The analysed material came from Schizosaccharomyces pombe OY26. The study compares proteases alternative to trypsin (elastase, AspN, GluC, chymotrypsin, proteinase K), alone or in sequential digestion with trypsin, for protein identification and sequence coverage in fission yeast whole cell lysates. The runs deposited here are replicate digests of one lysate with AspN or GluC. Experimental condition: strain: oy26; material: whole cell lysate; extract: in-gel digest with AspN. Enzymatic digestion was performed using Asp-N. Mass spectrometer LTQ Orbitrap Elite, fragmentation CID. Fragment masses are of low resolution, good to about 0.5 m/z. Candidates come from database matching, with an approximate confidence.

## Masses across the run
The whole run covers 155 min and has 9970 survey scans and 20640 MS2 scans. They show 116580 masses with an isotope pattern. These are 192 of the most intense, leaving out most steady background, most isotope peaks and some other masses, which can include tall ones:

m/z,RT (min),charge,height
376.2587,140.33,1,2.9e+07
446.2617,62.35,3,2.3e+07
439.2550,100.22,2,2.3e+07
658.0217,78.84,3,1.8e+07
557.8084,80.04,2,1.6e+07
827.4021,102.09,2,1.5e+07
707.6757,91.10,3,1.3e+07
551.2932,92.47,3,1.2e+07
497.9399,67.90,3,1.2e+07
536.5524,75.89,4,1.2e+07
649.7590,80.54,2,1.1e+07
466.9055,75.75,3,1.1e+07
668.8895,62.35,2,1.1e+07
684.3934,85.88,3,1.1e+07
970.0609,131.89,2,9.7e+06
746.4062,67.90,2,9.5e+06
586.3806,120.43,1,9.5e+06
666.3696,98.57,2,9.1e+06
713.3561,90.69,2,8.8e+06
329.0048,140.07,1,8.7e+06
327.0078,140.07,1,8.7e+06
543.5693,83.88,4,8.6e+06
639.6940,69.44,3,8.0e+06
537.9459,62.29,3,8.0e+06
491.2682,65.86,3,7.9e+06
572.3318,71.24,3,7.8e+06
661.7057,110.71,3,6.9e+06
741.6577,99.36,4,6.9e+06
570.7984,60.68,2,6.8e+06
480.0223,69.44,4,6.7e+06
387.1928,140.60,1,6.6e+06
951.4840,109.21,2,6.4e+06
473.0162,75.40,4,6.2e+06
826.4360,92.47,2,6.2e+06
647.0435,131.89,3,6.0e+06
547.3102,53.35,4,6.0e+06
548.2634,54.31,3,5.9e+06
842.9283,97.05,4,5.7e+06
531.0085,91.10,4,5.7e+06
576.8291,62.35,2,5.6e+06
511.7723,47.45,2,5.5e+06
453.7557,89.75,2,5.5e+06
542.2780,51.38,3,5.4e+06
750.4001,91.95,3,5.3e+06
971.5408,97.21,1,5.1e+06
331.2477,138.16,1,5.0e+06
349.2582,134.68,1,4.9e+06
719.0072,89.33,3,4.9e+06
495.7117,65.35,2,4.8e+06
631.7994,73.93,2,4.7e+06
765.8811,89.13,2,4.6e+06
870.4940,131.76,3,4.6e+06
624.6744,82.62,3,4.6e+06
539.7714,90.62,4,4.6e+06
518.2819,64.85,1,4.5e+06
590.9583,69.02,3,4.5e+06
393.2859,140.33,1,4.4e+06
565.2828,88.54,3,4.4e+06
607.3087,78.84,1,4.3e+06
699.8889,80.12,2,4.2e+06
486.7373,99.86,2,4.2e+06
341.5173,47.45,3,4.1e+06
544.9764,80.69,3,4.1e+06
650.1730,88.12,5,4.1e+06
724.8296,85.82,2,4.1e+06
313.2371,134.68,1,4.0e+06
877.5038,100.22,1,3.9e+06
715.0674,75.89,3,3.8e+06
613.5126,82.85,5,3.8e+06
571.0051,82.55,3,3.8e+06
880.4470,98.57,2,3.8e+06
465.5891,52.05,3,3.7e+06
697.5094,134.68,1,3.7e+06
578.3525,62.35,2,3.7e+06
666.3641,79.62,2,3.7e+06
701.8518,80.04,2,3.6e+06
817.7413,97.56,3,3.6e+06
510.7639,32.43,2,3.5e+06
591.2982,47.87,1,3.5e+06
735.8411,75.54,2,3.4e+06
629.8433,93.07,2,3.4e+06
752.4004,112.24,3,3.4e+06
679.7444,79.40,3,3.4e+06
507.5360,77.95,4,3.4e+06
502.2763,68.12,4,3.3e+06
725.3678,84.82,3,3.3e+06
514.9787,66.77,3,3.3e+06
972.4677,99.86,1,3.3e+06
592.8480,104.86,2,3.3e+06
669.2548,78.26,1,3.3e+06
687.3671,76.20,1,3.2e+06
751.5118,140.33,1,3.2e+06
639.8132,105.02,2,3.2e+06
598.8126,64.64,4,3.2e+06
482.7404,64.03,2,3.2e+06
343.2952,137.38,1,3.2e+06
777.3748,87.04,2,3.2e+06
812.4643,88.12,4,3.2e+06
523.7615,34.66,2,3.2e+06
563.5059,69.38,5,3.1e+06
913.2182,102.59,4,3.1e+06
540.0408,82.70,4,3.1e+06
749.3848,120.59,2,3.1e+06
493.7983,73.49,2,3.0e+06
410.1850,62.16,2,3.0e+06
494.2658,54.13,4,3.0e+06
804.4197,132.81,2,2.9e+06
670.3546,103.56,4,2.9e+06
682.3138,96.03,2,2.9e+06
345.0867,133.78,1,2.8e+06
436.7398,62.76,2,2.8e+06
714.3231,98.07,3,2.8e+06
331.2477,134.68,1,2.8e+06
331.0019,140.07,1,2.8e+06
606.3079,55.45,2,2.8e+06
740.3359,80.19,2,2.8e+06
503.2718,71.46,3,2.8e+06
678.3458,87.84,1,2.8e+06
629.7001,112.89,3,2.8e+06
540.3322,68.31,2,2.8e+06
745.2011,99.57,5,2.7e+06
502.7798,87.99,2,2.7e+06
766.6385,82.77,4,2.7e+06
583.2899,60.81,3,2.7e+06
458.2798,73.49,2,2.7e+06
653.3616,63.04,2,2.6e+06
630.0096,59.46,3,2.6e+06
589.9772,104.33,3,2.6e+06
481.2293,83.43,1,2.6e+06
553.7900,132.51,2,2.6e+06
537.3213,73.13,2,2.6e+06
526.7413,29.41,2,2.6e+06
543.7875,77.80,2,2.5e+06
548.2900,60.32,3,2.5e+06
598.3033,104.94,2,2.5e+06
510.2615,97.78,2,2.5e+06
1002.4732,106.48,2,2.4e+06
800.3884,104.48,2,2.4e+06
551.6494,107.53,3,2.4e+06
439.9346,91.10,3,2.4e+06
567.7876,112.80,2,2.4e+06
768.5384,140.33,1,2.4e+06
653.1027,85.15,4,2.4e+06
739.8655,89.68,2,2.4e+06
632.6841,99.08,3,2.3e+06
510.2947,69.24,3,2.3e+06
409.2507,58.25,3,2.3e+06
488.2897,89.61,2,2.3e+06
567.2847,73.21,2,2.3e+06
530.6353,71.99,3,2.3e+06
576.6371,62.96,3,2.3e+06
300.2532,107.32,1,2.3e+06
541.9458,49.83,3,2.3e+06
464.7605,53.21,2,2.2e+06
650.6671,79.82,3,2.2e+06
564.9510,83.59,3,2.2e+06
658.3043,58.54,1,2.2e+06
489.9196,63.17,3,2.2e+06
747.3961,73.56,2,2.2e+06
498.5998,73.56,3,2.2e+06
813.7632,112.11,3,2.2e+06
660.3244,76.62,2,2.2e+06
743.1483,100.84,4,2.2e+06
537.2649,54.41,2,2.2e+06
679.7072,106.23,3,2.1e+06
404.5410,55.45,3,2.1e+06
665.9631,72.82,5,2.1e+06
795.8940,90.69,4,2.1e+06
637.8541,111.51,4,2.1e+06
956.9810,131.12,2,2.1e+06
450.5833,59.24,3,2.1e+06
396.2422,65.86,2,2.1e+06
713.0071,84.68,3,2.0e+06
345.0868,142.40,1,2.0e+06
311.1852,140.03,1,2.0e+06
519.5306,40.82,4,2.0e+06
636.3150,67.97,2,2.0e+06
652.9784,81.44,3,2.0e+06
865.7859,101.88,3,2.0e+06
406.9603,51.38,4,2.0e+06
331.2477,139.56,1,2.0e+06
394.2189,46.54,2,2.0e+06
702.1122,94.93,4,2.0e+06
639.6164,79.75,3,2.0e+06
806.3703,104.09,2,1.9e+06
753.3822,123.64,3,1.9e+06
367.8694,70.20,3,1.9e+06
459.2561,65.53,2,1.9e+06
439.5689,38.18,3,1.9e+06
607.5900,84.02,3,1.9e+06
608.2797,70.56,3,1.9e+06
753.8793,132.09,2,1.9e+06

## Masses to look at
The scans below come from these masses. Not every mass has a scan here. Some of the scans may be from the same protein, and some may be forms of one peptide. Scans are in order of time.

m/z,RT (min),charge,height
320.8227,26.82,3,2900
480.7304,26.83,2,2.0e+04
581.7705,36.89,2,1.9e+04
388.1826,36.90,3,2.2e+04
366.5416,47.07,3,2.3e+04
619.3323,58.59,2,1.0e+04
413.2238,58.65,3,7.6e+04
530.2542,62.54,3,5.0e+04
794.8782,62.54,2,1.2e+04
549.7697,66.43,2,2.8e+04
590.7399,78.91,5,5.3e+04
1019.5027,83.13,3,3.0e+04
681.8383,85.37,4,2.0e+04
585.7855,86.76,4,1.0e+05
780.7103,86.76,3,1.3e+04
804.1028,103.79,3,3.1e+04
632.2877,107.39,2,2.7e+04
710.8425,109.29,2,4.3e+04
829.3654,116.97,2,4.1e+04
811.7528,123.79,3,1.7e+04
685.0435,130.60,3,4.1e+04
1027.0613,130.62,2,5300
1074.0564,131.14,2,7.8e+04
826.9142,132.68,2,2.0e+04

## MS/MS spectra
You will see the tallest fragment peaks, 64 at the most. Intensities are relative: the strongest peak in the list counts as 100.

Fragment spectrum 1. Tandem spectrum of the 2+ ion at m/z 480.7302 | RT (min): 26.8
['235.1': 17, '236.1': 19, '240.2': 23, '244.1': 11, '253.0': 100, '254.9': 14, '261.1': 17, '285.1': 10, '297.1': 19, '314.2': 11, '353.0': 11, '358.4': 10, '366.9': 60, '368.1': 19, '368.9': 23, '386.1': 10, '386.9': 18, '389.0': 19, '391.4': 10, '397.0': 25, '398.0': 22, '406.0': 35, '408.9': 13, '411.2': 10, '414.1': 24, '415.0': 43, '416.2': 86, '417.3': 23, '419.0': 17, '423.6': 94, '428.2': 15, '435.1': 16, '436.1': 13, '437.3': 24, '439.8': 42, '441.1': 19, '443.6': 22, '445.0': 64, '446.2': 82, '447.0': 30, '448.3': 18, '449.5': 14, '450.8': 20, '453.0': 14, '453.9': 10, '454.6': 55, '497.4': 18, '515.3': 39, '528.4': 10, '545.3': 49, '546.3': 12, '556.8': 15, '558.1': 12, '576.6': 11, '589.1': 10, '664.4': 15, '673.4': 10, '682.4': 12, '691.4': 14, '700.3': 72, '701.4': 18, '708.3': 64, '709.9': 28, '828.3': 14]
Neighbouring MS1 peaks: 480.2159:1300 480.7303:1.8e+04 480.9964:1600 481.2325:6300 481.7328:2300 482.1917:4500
What each peak is:
* 261.1 = y2
* 446.2 = y4
* 545.3 = y5
* 708.3 = y6
* 423.6 = y7^2+
* 253.0 = b2
* 416.2 = b3
* 515.3 = b4
* 700.3 = b6
* 828.3 = b7
* 235.1 = b2-H2O
* 682.4 = b6-H2O
* 417.3 = b3 M+1
* 447.0 = y4 M+1
* 546.3 = y5 M+1
* 701.4 = b6 M+1
What it could be:
  DHYVGQKN - 0.99
Source protein: Alpha-amylase 3 (aah3, Q9Y7S9)

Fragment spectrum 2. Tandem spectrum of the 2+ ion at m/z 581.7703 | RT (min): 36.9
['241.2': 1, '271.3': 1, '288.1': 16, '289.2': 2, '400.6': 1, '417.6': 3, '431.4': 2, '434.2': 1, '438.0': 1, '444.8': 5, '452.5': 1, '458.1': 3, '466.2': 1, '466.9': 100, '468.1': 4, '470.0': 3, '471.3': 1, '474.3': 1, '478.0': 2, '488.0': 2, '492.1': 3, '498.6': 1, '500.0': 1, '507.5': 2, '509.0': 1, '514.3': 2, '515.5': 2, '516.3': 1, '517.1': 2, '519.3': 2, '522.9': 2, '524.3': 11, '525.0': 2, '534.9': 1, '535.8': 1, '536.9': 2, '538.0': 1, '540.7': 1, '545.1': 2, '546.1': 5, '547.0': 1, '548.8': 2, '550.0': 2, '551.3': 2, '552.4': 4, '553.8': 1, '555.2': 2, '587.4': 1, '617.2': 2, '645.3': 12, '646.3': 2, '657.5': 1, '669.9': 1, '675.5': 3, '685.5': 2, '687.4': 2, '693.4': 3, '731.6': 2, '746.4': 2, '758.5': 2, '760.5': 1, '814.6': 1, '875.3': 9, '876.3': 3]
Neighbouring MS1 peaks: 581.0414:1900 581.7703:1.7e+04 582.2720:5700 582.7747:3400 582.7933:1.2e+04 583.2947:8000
What each peak is:
* 288.1 = y2
* 546.1 = y4
* 675.5 = y5
* 466.9 = y7^2+
* 524.3 = y8^2+
* 875.3 = b7
* 470.0 = b4-H2O
* 547.0 = y4 M+1
* 876.3 = b7 M+1
What it could be:
  DDTREEELR - 0.99
Source protein: Eukaryotic translation initiation factor 3 subunit G (tif35, P78795)

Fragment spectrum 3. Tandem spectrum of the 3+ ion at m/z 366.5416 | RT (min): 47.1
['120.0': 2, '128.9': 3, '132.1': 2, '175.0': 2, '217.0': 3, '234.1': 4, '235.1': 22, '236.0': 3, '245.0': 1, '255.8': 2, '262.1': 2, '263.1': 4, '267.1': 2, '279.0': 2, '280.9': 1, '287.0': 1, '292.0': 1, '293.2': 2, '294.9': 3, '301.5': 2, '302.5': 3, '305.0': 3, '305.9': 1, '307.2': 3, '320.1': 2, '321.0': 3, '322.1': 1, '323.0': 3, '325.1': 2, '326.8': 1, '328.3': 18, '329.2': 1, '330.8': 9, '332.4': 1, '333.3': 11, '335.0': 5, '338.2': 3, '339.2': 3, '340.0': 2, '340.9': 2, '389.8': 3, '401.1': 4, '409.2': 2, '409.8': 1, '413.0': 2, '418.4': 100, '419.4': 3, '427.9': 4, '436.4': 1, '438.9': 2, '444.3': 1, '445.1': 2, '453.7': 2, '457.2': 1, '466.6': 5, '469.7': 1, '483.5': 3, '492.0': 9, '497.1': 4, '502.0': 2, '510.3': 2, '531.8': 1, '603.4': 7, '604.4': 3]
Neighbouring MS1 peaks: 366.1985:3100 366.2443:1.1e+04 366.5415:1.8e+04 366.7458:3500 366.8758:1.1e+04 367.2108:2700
What each peak is:
* 338.2 = y2
* 333.3 = y5^2+
* 389.8 = y6^2+
* 418.4 = y7^2+
* 492.0 = y8^2+
* 328.3 = y8^3+
* 263.1 = b2
* 320.1 = b3
* 235.1 = a2
* 120.0 = imm F
What it could be:
  DFGLAKKYR - 0.99
Source protein: Casein kinase I homolog hhp1 (hhp1, P40235) (or a close relative)

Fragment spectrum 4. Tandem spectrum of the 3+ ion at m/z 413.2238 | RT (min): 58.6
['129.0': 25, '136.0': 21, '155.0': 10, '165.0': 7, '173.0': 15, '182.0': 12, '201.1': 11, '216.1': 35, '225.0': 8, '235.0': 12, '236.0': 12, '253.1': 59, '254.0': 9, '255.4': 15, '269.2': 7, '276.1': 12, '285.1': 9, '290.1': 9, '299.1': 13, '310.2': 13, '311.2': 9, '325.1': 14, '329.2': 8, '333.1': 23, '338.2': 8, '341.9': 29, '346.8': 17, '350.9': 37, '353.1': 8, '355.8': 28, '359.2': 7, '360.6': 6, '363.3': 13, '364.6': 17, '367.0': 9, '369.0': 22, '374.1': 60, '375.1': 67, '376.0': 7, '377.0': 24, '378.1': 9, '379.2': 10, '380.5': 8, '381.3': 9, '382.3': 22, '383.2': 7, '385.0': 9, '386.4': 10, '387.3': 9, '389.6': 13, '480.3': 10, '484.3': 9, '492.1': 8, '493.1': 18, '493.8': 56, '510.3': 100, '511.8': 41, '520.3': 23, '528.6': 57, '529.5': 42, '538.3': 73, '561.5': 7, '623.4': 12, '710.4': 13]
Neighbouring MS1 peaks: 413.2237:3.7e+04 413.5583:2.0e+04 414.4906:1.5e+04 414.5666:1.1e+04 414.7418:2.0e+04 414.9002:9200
What each peak is:
* 182.0 = y1
* 310.2 = y2
* 510.3 = y4
* 623.4 = y5
* 710.4 = y6
* 375.1 = y9^3+
* 253.1 = b2
* 364.6 = b6^2+
* 379.2 = y3-H2O
* 235.0 = b2-H2O
* 382.3 = b3-H2O
* 225.0 = a2
* 355.8 = y6^2+ or b6-H2O^2+
* 528.6 = b9^2+ or b4
* 136.0 = imm Y
* 383.2 = b3-H2O M+1
What it could be:
  DHFKSLISKY - 0.99
Source protein: Alpha-amylase 3 (aah3, Q9Y7S9)

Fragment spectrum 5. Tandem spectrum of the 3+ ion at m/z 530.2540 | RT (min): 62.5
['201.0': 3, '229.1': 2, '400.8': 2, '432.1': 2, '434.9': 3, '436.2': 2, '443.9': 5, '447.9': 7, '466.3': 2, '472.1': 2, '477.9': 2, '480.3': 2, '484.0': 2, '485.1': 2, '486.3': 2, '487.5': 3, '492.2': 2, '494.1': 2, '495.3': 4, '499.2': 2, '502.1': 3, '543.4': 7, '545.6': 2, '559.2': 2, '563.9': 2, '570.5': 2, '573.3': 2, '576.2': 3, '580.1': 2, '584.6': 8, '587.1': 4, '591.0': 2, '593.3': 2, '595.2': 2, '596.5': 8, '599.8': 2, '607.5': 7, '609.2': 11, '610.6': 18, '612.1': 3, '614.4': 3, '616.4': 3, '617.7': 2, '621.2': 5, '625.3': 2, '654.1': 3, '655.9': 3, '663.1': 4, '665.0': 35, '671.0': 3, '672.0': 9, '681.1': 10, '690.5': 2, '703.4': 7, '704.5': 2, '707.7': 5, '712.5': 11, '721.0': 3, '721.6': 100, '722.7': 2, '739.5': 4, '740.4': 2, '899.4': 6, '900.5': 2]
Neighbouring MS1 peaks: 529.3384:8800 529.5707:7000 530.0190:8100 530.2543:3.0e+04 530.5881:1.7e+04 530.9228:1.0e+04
What each peak is:
* 681.1 = y12^2+
* 616.4 = b5
* 703.4 = b6
* 899.4 = b8
* 607.5 = b11^2+
* 665.0 = b12^2+
* 721.6 = b13^2+
* 672.0 = y12-H2O^2+
* 712.5 = b13-H2O^2+
* 704.5 = b6 M+1
* 900.5 = b8 M+1
What it could be:
  DIYHSSPVKGEDLE - 0.99
Source protein: rRNA biogenesis protein rrp5 (rrp5, O74835)

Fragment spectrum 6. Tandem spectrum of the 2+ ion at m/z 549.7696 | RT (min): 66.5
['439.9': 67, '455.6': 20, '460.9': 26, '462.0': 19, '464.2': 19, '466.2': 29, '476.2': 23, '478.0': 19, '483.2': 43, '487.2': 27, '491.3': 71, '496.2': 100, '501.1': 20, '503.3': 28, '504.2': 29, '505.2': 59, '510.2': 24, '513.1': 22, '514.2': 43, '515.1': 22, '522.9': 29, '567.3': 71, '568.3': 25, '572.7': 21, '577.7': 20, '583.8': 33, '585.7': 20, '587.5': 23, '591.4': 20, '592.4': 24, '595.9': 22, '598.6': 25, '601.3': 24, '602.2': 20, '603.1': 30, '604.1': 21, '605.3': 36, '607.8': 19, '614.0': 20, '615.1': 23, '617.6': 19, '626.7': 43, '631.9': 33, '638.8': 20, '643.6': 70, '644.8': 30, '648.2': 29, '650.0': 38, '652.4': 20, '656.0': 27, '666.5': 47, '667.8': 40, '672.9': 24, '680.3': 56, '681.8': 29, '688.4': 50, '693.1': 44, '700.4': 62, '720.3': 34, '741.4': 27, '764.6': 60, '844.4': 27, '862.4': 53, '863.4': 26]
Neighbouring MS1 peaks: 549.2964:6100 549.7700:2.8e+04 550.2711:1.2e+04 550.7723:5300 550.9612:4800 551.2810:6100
What each peak is:
* 466.2 = y4
* 567.3 = y5
* 680.3 = y6
* 862.4 = b8
* 844.4 = b8-H2O
* 568.3 = y5 M+1
* 863.4 = b8 M+1
What it could be:
  DSSEITKTFA - 0.99
Source protein: rRNA biogenesis protein rrp5 (rrp5, O74835)

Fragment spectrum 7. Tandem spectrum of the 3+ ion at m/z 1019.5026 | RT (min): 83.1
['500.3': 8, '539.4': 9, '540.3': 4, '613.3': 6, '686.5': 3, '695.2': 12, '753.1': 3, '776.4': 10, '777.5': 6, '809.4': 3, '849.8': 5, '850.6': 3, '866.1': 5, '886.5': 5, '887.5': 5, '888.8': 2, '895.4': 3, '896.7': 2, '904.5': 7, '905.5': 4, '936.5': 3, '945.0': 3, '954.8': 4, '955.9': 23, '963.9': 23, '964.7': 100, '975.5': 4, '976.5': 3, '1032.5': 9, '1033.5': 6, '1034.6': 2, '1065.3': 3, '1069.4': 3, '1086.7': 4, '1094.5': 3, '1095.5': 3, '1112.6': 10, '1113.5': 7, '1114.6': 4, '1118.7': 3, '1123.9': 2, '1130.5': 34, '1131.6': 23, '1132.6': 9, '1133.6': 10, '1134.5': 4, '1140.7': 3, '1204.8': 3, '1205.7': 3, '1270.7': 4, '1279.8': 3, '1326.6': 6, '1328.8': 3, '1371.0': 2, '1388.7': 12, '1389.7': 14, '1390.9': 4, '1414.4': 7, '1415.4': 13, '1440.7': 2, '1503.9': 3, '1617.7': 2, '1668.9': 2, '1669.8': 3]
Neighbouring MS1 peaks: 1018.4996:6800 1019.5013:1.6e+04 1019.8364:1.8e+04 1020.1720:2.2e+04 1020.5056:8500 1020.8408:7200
What each peak is:
* 500.3 = y4
* 613.3 = y5
* 776.4 = y6
* 904.5 = y7
* 1032.5 = y9
* 1133.6 = y10
* 1388.7 = y13
* 695.2 = y13^2+
* 1617.7 = y15
* 809.4 = y15^2+
* 866.1 = y16^2+
* 963.9 = y18^2+
* 1130.5 = b11
* 1326.6 = b13
* 1668.9 = b16
* 1414.4 = b27^2+
* 886.5 = y7-H2O
* 1112.6 = b11-H2O
* 905.5 = y7 M+1
* 1033.5 = y9 M+1
* 1131.6 = b11 M+1
* 1134.5 = y10 M+1
What it could be:
  DEKGGDINTTVPVINDPSATGAQYINRPN - 0.99
Source protein: Casein kinase I homolog hhp1 (hhp1, P40235)

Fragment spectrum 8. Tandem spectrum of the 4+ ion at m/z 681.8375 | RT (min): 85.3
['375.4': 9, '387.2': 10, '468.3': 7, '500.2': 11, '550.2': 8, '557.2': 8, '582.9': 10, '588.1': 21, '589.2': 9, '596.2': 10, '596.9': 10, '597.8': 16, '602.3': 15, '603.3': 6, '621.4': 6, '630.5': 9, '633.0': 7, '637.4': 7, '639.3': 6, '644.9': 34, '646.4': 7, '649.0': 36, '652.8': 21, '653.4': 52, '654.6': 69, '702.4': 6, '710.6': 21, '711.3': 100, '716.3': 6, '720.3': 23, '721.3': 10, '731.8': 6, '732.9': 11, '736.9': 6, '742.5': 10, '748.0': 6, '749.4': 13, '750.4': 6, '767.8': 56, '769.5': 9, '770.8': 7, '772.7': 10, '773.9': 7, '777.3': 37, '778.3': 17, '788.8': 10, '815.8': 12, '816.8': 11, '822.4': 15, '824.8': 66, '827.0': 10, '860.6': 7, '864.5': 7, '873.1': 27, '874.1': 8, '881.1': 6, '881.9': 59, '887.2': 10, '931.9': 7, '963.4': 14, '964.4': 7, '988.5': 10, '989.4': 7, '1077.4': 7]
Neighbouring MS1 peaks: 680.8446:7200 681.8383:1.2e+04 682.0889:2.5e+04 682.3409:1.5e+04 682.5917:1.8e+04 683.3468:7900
What each peak is:
* 387.2 = y3
* 602.3 = y5
* 749.4 = y6
* 597.8 = y9^2+
* 654.6 = y10^2+
* 711.3 = y11^2+
* 767.8 = y12^2+
* 824.8 = y13^2+
* 550.2 = y13^3+
* 881.9 = y14^2+
* 588.1 = y14^3+
* 742.5 = y18^3+
* 500.2 = b4
* 557.2 = b5
* 720.3 = b6
* 777.3 = b7
* 963.4 = b8
* 1077.4 = b9
* 596.2 = b10^2+
* 652.8 = b11^2+
* 988.5 = b16^2+
* 603.3 = y5 M+1
* 721.3 = b6 M+1
* 750.4 = y6 M+1
* 778.3 = b7 M+1
* 964.4 = b8 M+1
What it could be:
  DRLDGYGWNNLILRC(cam)EFSKPRD - 0.99
Source protein: Eukaryotic translation initiation factor 3 subunit G (tif35, P78795)

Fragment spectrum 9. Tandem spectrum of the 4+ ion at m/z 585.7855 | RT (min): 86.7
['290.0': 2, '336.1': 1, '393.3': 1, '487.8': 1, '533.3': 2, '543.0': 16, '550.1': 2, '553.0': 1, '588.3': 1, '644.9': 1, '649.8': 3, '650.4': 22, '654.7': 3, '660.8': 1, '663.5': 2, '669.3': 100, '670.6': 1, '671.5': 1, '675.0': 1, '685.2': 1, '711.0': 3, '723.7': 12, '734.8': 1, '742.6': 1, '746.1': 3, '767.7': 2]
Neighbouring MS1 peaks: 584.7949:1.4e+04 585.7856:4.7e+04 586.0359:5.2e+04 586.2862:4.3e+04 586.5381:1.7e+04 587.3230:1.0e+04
Compared with scan 8, this peptide measures about 384.21 Da lighter. Shared peaks include that scan's y10^2+, y11^2+ and y13^3+.
What each peak is:
* 654.7 = y10^2+
* 711.0 = y11^2+
* 550.1 = y13^3+
* 650.4 = y15^3+
* 669.3 = y16^3+
* 723.7 = y17^3+ or b12-NH3^2+
What it could be:
  DGYGWNNLILRC(cam)EFSKPRD - 0.99
Source protein: Eukaryotic translation initiation factor 3 subunit G (tif35, P78795)

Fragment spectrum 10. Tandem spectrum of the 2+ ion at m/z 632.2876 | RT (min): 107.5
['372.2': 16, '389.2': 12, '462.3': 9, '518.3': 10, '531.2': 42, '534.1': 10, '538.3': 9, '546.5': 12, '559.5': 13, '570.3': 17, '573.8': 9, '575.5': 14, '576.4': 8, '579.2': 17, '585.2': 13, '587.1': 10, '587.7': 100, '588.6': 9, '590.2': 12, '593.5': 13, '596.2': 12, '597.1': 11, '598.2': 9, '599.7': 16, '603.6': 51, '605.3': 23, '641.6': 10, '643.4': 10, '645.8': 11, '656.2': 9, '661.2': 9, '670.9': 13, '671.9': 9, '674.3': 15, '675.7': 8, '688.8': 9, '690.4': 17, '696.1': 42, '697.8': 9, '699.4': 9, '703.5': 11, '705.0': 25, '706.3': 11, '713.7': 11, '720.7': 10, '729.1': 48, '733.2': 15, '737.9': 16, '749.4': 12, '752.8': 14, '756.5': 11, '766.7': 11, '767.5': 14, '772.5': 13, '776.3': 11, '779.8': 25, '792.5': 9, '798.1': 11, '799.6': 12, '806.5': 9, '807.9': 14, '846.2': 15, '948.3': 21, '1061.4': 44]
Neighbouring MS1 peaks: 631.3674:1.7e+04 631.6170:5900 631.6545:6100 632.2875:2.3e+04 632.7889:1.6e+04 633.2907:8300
What each peak is:
* 674.3 = y7
* 590.2 = b4
* 948.3 = b8
* 1061.4 = b9
What it could be:
  DC(cam)WQDSGVLLA - 0.90
Source protein: Alpha-amylase 3 (aah3, Q9Y7S9)

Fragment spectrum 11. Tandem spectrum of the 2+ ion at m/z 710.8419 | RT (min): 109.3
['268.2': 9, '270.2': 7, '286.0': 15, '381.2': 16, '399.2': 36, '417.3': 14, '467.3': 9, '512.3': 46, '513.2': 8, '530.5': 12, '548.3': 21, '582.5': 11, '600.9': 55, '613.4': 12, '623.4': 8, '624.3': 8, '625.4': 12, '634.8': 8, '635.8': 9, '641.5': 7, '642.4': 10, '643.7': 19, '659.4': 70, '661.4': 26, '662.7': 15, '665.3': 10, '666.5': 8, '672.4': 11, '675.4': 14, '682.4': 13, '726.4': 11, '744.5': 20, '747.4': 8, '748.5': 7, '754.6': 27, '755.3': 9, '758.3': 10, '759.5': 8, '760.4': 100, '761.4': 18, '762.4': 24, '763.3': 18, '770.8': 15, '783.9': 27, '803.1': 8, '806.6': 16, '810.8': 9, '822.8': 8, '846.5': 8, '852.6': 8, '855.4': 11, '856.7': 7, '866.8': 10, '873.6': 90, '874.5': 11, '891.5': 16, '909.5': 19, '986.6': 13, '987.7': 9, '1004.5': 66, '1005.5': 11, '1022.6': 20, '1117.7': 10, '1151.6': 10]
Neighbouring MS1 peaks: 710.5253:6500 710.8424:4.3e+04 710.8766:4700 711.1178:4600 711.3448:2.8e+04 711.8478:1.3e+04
What each peak is:
* 270.2 = y2
* 399.2 = y3
* 512.3 = y4
* 659.4 = y5
* 760.4 = y6
* 873.6 = y7
* 1004.5 = y8
* 1117.7 = y9
* 417.3 = b4
* 548.3 = b5
* 661.4 = b6
* 762.4 = b7
* 909.5 = b8
* 1022.6 = b9
* 1151.6 = b10
* 641.5 = y5-H2O
* 986.6 = y8-H2O
* 600.9 = y10-H2O^2+
* 286.0 = b3-H2O
* 744.5 = b7-H2O
* 891.5 = b8-H2O
* 513.2 = y4 M+1
* 761.4 = y6 M+1
* 874.5 = y7 M+1
* 987.7 = y8-H2O M+1
* 1005.5 = y8 M+1
What it could be:
  DSTLMLTFIENH - 0.99
Source protein: Alpha-amylase 3 (aah3, Q9Y7S9)

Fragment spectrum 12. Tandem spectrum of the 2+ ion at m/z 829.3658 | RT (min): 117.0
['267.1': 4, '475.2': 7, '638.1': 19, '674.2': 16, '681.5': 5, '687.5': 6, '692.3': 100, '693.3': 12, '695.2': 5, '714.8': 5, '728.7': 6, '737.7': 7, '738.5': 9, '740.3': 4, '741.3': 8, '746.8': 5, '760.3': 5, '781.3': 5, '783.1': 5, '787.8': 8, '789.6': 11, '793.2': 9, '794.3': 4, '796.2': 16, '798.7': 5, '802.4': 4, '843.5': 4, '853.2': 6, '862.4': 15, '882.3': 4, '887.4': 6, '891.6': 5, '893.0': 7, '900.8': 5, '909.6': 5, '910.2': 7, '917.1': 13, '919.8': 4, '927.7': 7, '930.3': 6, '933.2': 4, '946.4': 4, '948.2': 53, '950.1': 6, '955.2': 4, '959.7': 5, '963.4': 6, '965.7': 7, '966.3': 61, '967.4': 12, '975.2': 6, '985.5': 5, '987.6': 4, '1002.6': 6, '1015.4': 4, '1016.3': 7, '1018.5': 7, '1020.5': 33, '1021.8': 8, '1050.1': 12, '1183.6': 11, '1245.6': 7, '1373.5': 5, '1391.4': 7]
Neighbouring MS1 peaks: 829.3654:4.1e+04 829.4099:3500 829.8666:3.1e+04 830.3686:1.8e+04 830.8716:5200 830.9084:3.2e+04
What each peak is:
* 267.1 = y2
* 692.3 = y6
* 862.4 = y8
* 963.4 = y9
* 1020.5 = y10
* 1183.6 = y11
* 475.2 = b4
* 638.1 = b5
* 695.2 = b6
* 796.2 = b7
* 853.2 = b8
* 966.3 = b9
* 1391.4 = b13
* 674.2 = y6-H2O
* 946.4 = y9-NH3
* 948.2 = b9-H2O
* 1245.6 = b12-H2O
* 1373.5 = b13-H2O
* 693.3 = y6 M+1
* 967.4 = b9 M+1
What it could be:
  DDEDYGTGLPSIQTF - 0.99
Source protein: Eukaryotic translation initiation factor 3 subunit G (tif35, P78795)

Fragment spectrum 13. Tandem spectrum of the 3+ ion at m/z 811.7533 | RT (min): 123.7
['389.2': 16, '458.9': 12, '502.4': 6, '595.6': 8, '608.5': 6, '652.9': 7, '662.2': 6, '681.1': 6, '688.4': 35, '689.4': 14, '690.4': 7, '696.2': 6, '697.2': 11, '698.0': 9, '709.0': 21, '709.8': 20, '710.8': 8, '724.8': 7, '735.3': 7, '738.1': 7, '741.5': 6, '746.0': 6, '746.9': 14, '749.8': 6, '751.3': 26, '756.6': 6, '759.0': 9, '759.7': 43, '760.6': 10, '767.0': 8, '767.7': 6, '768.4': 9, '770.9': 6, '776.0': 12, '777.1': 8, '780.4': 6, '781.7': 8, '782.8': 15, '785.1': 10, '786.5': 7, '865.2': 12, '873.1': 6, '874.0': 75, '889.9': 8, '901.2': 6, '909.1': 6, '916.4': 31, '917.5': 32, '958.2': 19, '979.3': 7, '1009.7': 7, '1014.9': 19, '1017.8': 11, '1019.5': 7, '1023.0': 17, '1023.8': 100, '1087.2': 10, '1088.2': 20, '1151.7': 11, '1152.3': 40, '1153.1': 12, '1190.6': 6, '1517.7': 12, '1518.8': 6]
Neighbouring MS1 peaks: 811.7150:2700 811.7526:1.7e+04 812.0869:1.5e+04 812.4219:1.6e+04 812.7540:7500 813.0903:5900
What each peak is:
* 389.2 = y3
* 502.4 = y4
* 688.4 = y6
* 916.4 = y8
* 458.9 = y8^2+
* 709.0 = b12^2+
* 1517.7 = b13
* 759.7 = b13^2+
* 1023.0 = b18^2+
* 1087.2 = b19^2+
* 1151.7 = b20^2+
* 689.4 = y6 M+1
* 1518.8 = b13 M+1
What it could be:
  DVMNMEKEIVNLTPMSVIKEI - 0.90
Source protein: Mitochondrial intermembrane space import and assembly protein 40 (mia40, P87059)

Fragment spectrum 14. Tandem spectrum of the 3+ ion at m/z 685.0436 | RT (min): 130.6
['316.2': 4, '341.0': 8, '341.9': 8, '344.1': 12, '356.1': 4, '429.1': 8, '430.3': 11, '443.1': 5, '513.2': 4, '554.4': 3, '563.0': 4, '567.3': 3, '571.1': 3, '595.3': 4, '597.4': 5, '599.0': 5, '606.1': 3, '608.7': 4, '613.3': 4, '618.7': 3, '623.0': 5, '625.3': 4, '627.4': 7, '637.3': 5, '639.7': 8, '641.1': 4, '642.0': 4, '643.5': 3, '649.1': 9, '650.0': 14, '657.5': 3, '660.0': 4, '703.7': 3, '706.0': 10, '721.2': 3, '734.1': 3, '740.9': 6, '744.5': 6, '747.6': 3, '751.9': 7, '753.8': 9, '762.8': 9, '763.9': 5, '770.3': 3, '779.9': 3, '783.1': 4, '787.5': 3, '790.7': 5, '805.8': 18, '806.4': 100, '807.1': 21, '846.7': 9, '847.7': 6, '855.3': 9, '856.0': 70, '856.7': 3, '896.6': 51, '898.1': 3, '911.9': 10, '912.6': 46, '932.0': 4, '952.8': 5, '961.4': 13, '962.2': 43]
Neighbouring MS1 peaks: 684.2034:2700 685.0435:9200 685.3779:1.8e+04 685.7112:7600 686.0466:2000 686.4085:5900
What each peak is:
* 599.0 = y11^2+
* 706.0 = y13^2+
* 762.8 = y14^2+
* 806.4 = y15^2+
* 856.0 = y16^2+
* 911.9 = y17^2+
* 344.1 = b3
* 443.1 = b4
* 961.4 = b18^2+
* 625.3 = b6-H2O
* 316.2 = a3
* 846.7 = b16^2+ or y16-H2O^2+
What it could be:
  DDLVSLITAAHKAGIWVML - 0.99
Source protein: Alpha-amylase 3 (aah3, Q9Y7S9)

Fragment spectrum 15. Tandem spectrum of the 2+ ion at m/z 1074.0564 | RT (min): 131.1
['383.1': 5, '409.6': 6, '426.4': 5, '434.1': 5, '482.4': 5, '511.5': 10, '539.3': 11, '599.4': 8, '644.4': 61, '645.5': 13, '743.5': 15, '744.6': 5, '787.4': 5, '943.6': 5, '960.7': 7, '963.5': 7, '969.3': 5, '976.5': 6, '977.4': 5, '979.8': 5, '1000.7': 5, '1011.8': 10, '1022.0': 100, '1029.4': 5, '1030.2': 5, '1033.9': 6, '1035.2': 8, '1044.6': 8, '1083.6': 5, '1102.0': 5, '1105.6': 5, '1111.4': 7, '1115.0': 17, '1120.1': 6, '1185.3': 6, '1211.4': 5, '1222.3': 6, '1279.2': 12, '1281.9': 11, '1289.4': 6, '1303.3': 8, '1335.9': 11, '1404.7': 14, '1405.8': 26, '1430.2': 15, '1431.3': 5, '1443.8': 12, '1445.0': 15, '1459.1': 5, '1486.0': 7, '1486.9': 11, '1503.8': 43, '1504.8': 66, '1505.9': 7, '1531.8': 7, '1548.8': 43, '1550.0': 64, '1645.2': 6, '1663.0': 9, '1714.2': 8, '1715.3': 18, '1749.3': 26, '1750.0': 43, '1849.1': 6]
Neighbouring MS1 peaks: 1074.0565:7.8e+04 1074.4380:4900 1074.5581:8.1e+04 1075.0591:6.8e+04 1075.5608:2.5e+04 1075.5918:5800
What each peak is:
* 434.1 = y4
* 644.4 = y6
* 743.5 = y7
* 963.5 = y9
* 1548.8 = y14
* 599.4 = b6
* 1083.6 = b10
* 1404.7 = b13
* 1503.8 = b14
* 1531.8 = y14-NH3
* 1486.9 = b14-NH3
* 645.5 = y6 M+1
* 744.6 = y7 M+1
What it could be:
  DLAVSLPNC(cam)LTGYVPITNIS - 0.90
Source protein: rRNA biogenesis protein rrp5 (rrp5, O74835)

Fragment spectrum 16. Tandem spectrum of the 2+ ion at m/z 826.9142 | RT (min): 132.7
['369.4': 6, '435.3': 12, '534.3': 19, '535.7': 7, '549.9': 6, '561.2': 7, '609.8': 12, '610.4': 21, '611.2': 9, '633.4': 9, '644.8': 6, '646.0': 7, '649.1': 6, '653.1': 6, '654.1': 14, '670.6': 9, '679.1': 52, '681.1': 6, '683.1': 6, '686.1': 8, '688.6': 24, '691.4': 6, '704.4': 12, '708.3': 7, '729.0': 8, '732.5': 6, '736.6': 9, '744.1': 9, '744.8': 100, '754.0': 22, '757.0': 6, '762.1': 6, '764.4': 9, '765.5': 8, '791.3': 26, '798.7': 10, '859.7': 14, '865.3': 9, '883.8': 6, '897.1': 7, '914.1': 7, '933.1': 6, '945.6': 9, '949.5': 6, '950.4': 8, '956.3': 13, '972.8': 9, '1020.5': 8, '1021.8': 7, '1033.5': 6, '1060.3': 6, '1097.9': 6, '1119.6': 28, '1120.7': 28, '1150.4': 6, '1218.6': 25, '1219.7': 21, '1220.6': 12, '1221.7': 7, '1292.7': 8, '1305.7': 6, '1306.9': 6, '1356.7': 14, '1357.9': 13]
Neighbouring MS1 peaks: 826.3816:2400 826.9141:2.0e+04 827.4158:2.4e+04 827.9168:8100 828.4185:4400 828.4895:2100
What each peak is:
* 435.3 = y4
* 534.3 = y5
* 633.4 = y6
* 704.4 = y7
* 945.6 = y9
* 1220.6 = y12
* 708.3 = b7
* 949.5 = b9
* 1020.5 = b10
* 1119.6 = b11
* 1218.6 = b12
* 1305.7 = b13
* 1219.7 = b12 M+1
* 1221.7 = y12 M+1
What it could be:
  DFVAGSMIQAVVSSIE - 0.90
Source protein: rRNA biogenesis protein rrp5 (rrp5, O74835)

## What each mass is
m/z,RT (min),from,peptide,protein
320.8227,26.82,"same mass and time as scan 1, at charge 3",DHYVGQKN,aah3
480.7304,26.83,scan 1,DHYVGQKN,aah3
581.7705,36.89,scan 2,DDTREEELR,tif35
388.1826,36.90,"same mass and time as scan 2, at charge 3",DDTREEELR,tif35
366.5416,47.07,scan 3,DFGLAKKYR,hhp1 (or a close relative)
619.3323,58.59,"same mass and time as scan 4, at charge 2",DHFKSLISKY,aah3
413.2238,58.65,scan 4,DHFKSLISKY,aah3
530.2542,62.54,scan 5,DIYHSSPVKGEDLE,rrp5
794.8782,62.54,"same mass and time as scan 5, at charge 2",DIYHSSPVKGEDLE,rrp5
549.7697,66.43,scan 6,DSSEITKTFA,rrp5
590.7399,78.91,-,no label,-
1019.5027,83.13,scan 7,DEKGGDINTTVPVINDPSATGAQYINRPN,hhp1
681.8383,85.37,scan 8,DRLDGYGWNNLILRC(cam)EFSKPRD,tif35
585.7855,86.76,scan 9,DGYGWNNLILRC(cam)EFSKPRD,tif35
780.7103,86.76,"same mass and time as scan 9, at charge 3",DGYGWNNLILRC(cam)EFSKPRD,tif35
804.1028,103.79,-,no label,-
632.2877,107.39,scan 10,DC(cam)WQDSGVLLA,aah3
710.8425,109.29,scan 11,DSTLMLTFIENH,aah3
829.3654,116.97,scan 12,DDEDYGTGLPSIQTF,tif35
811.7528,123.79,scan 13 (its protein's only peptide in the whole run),DVMNMEKEIVNLTPMSVIKEI,mia40 (rests on one peptide)
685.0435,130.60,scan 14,DDLVSLITAAHKAGIWVML,aah3
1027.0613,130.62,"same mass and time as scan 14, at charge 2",DDLVSLITAAHKAGIWVML,aah3
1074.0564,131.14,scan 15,DLAVSLPNC(cam)LTGYVPITNIS,rrp5
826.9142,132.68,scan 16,DFVAGSMIQAVVSSIE,rrp5

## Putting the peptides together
- Scans 1, 4, 10, 11 and 14: 5 peptides of Alpha-amylase 3 (aah3, Q9Y7S9). These scans cover residues 120-138, 187-197, 212-221, 310-321 and 417-424 of its 564 residues.
- Scans 2, 8, 9 and 12: 4 peptides of Eukaryotic translation initiation factor 3 subunit G (tif35, P78795). These scans cover residues 11-25, 211-219 and 261-282 of its 282 residues.
- Scans 3 and 7: 2 peptides of Casein kinase I homolog hhp1 (hhp1, P40235). These scans cover residues 151-159 and 337-365 of its 365 residues. 1 of the peptides could also come from a close relative.
- Scans 5, 6, 15 and 16: 4 peptides of rRNA biogenesis protein rrp5 (rrp5, O74835). These scans cover residues 123-142, 222-237, 334-347 and 1222-1231 of its 1690 residues.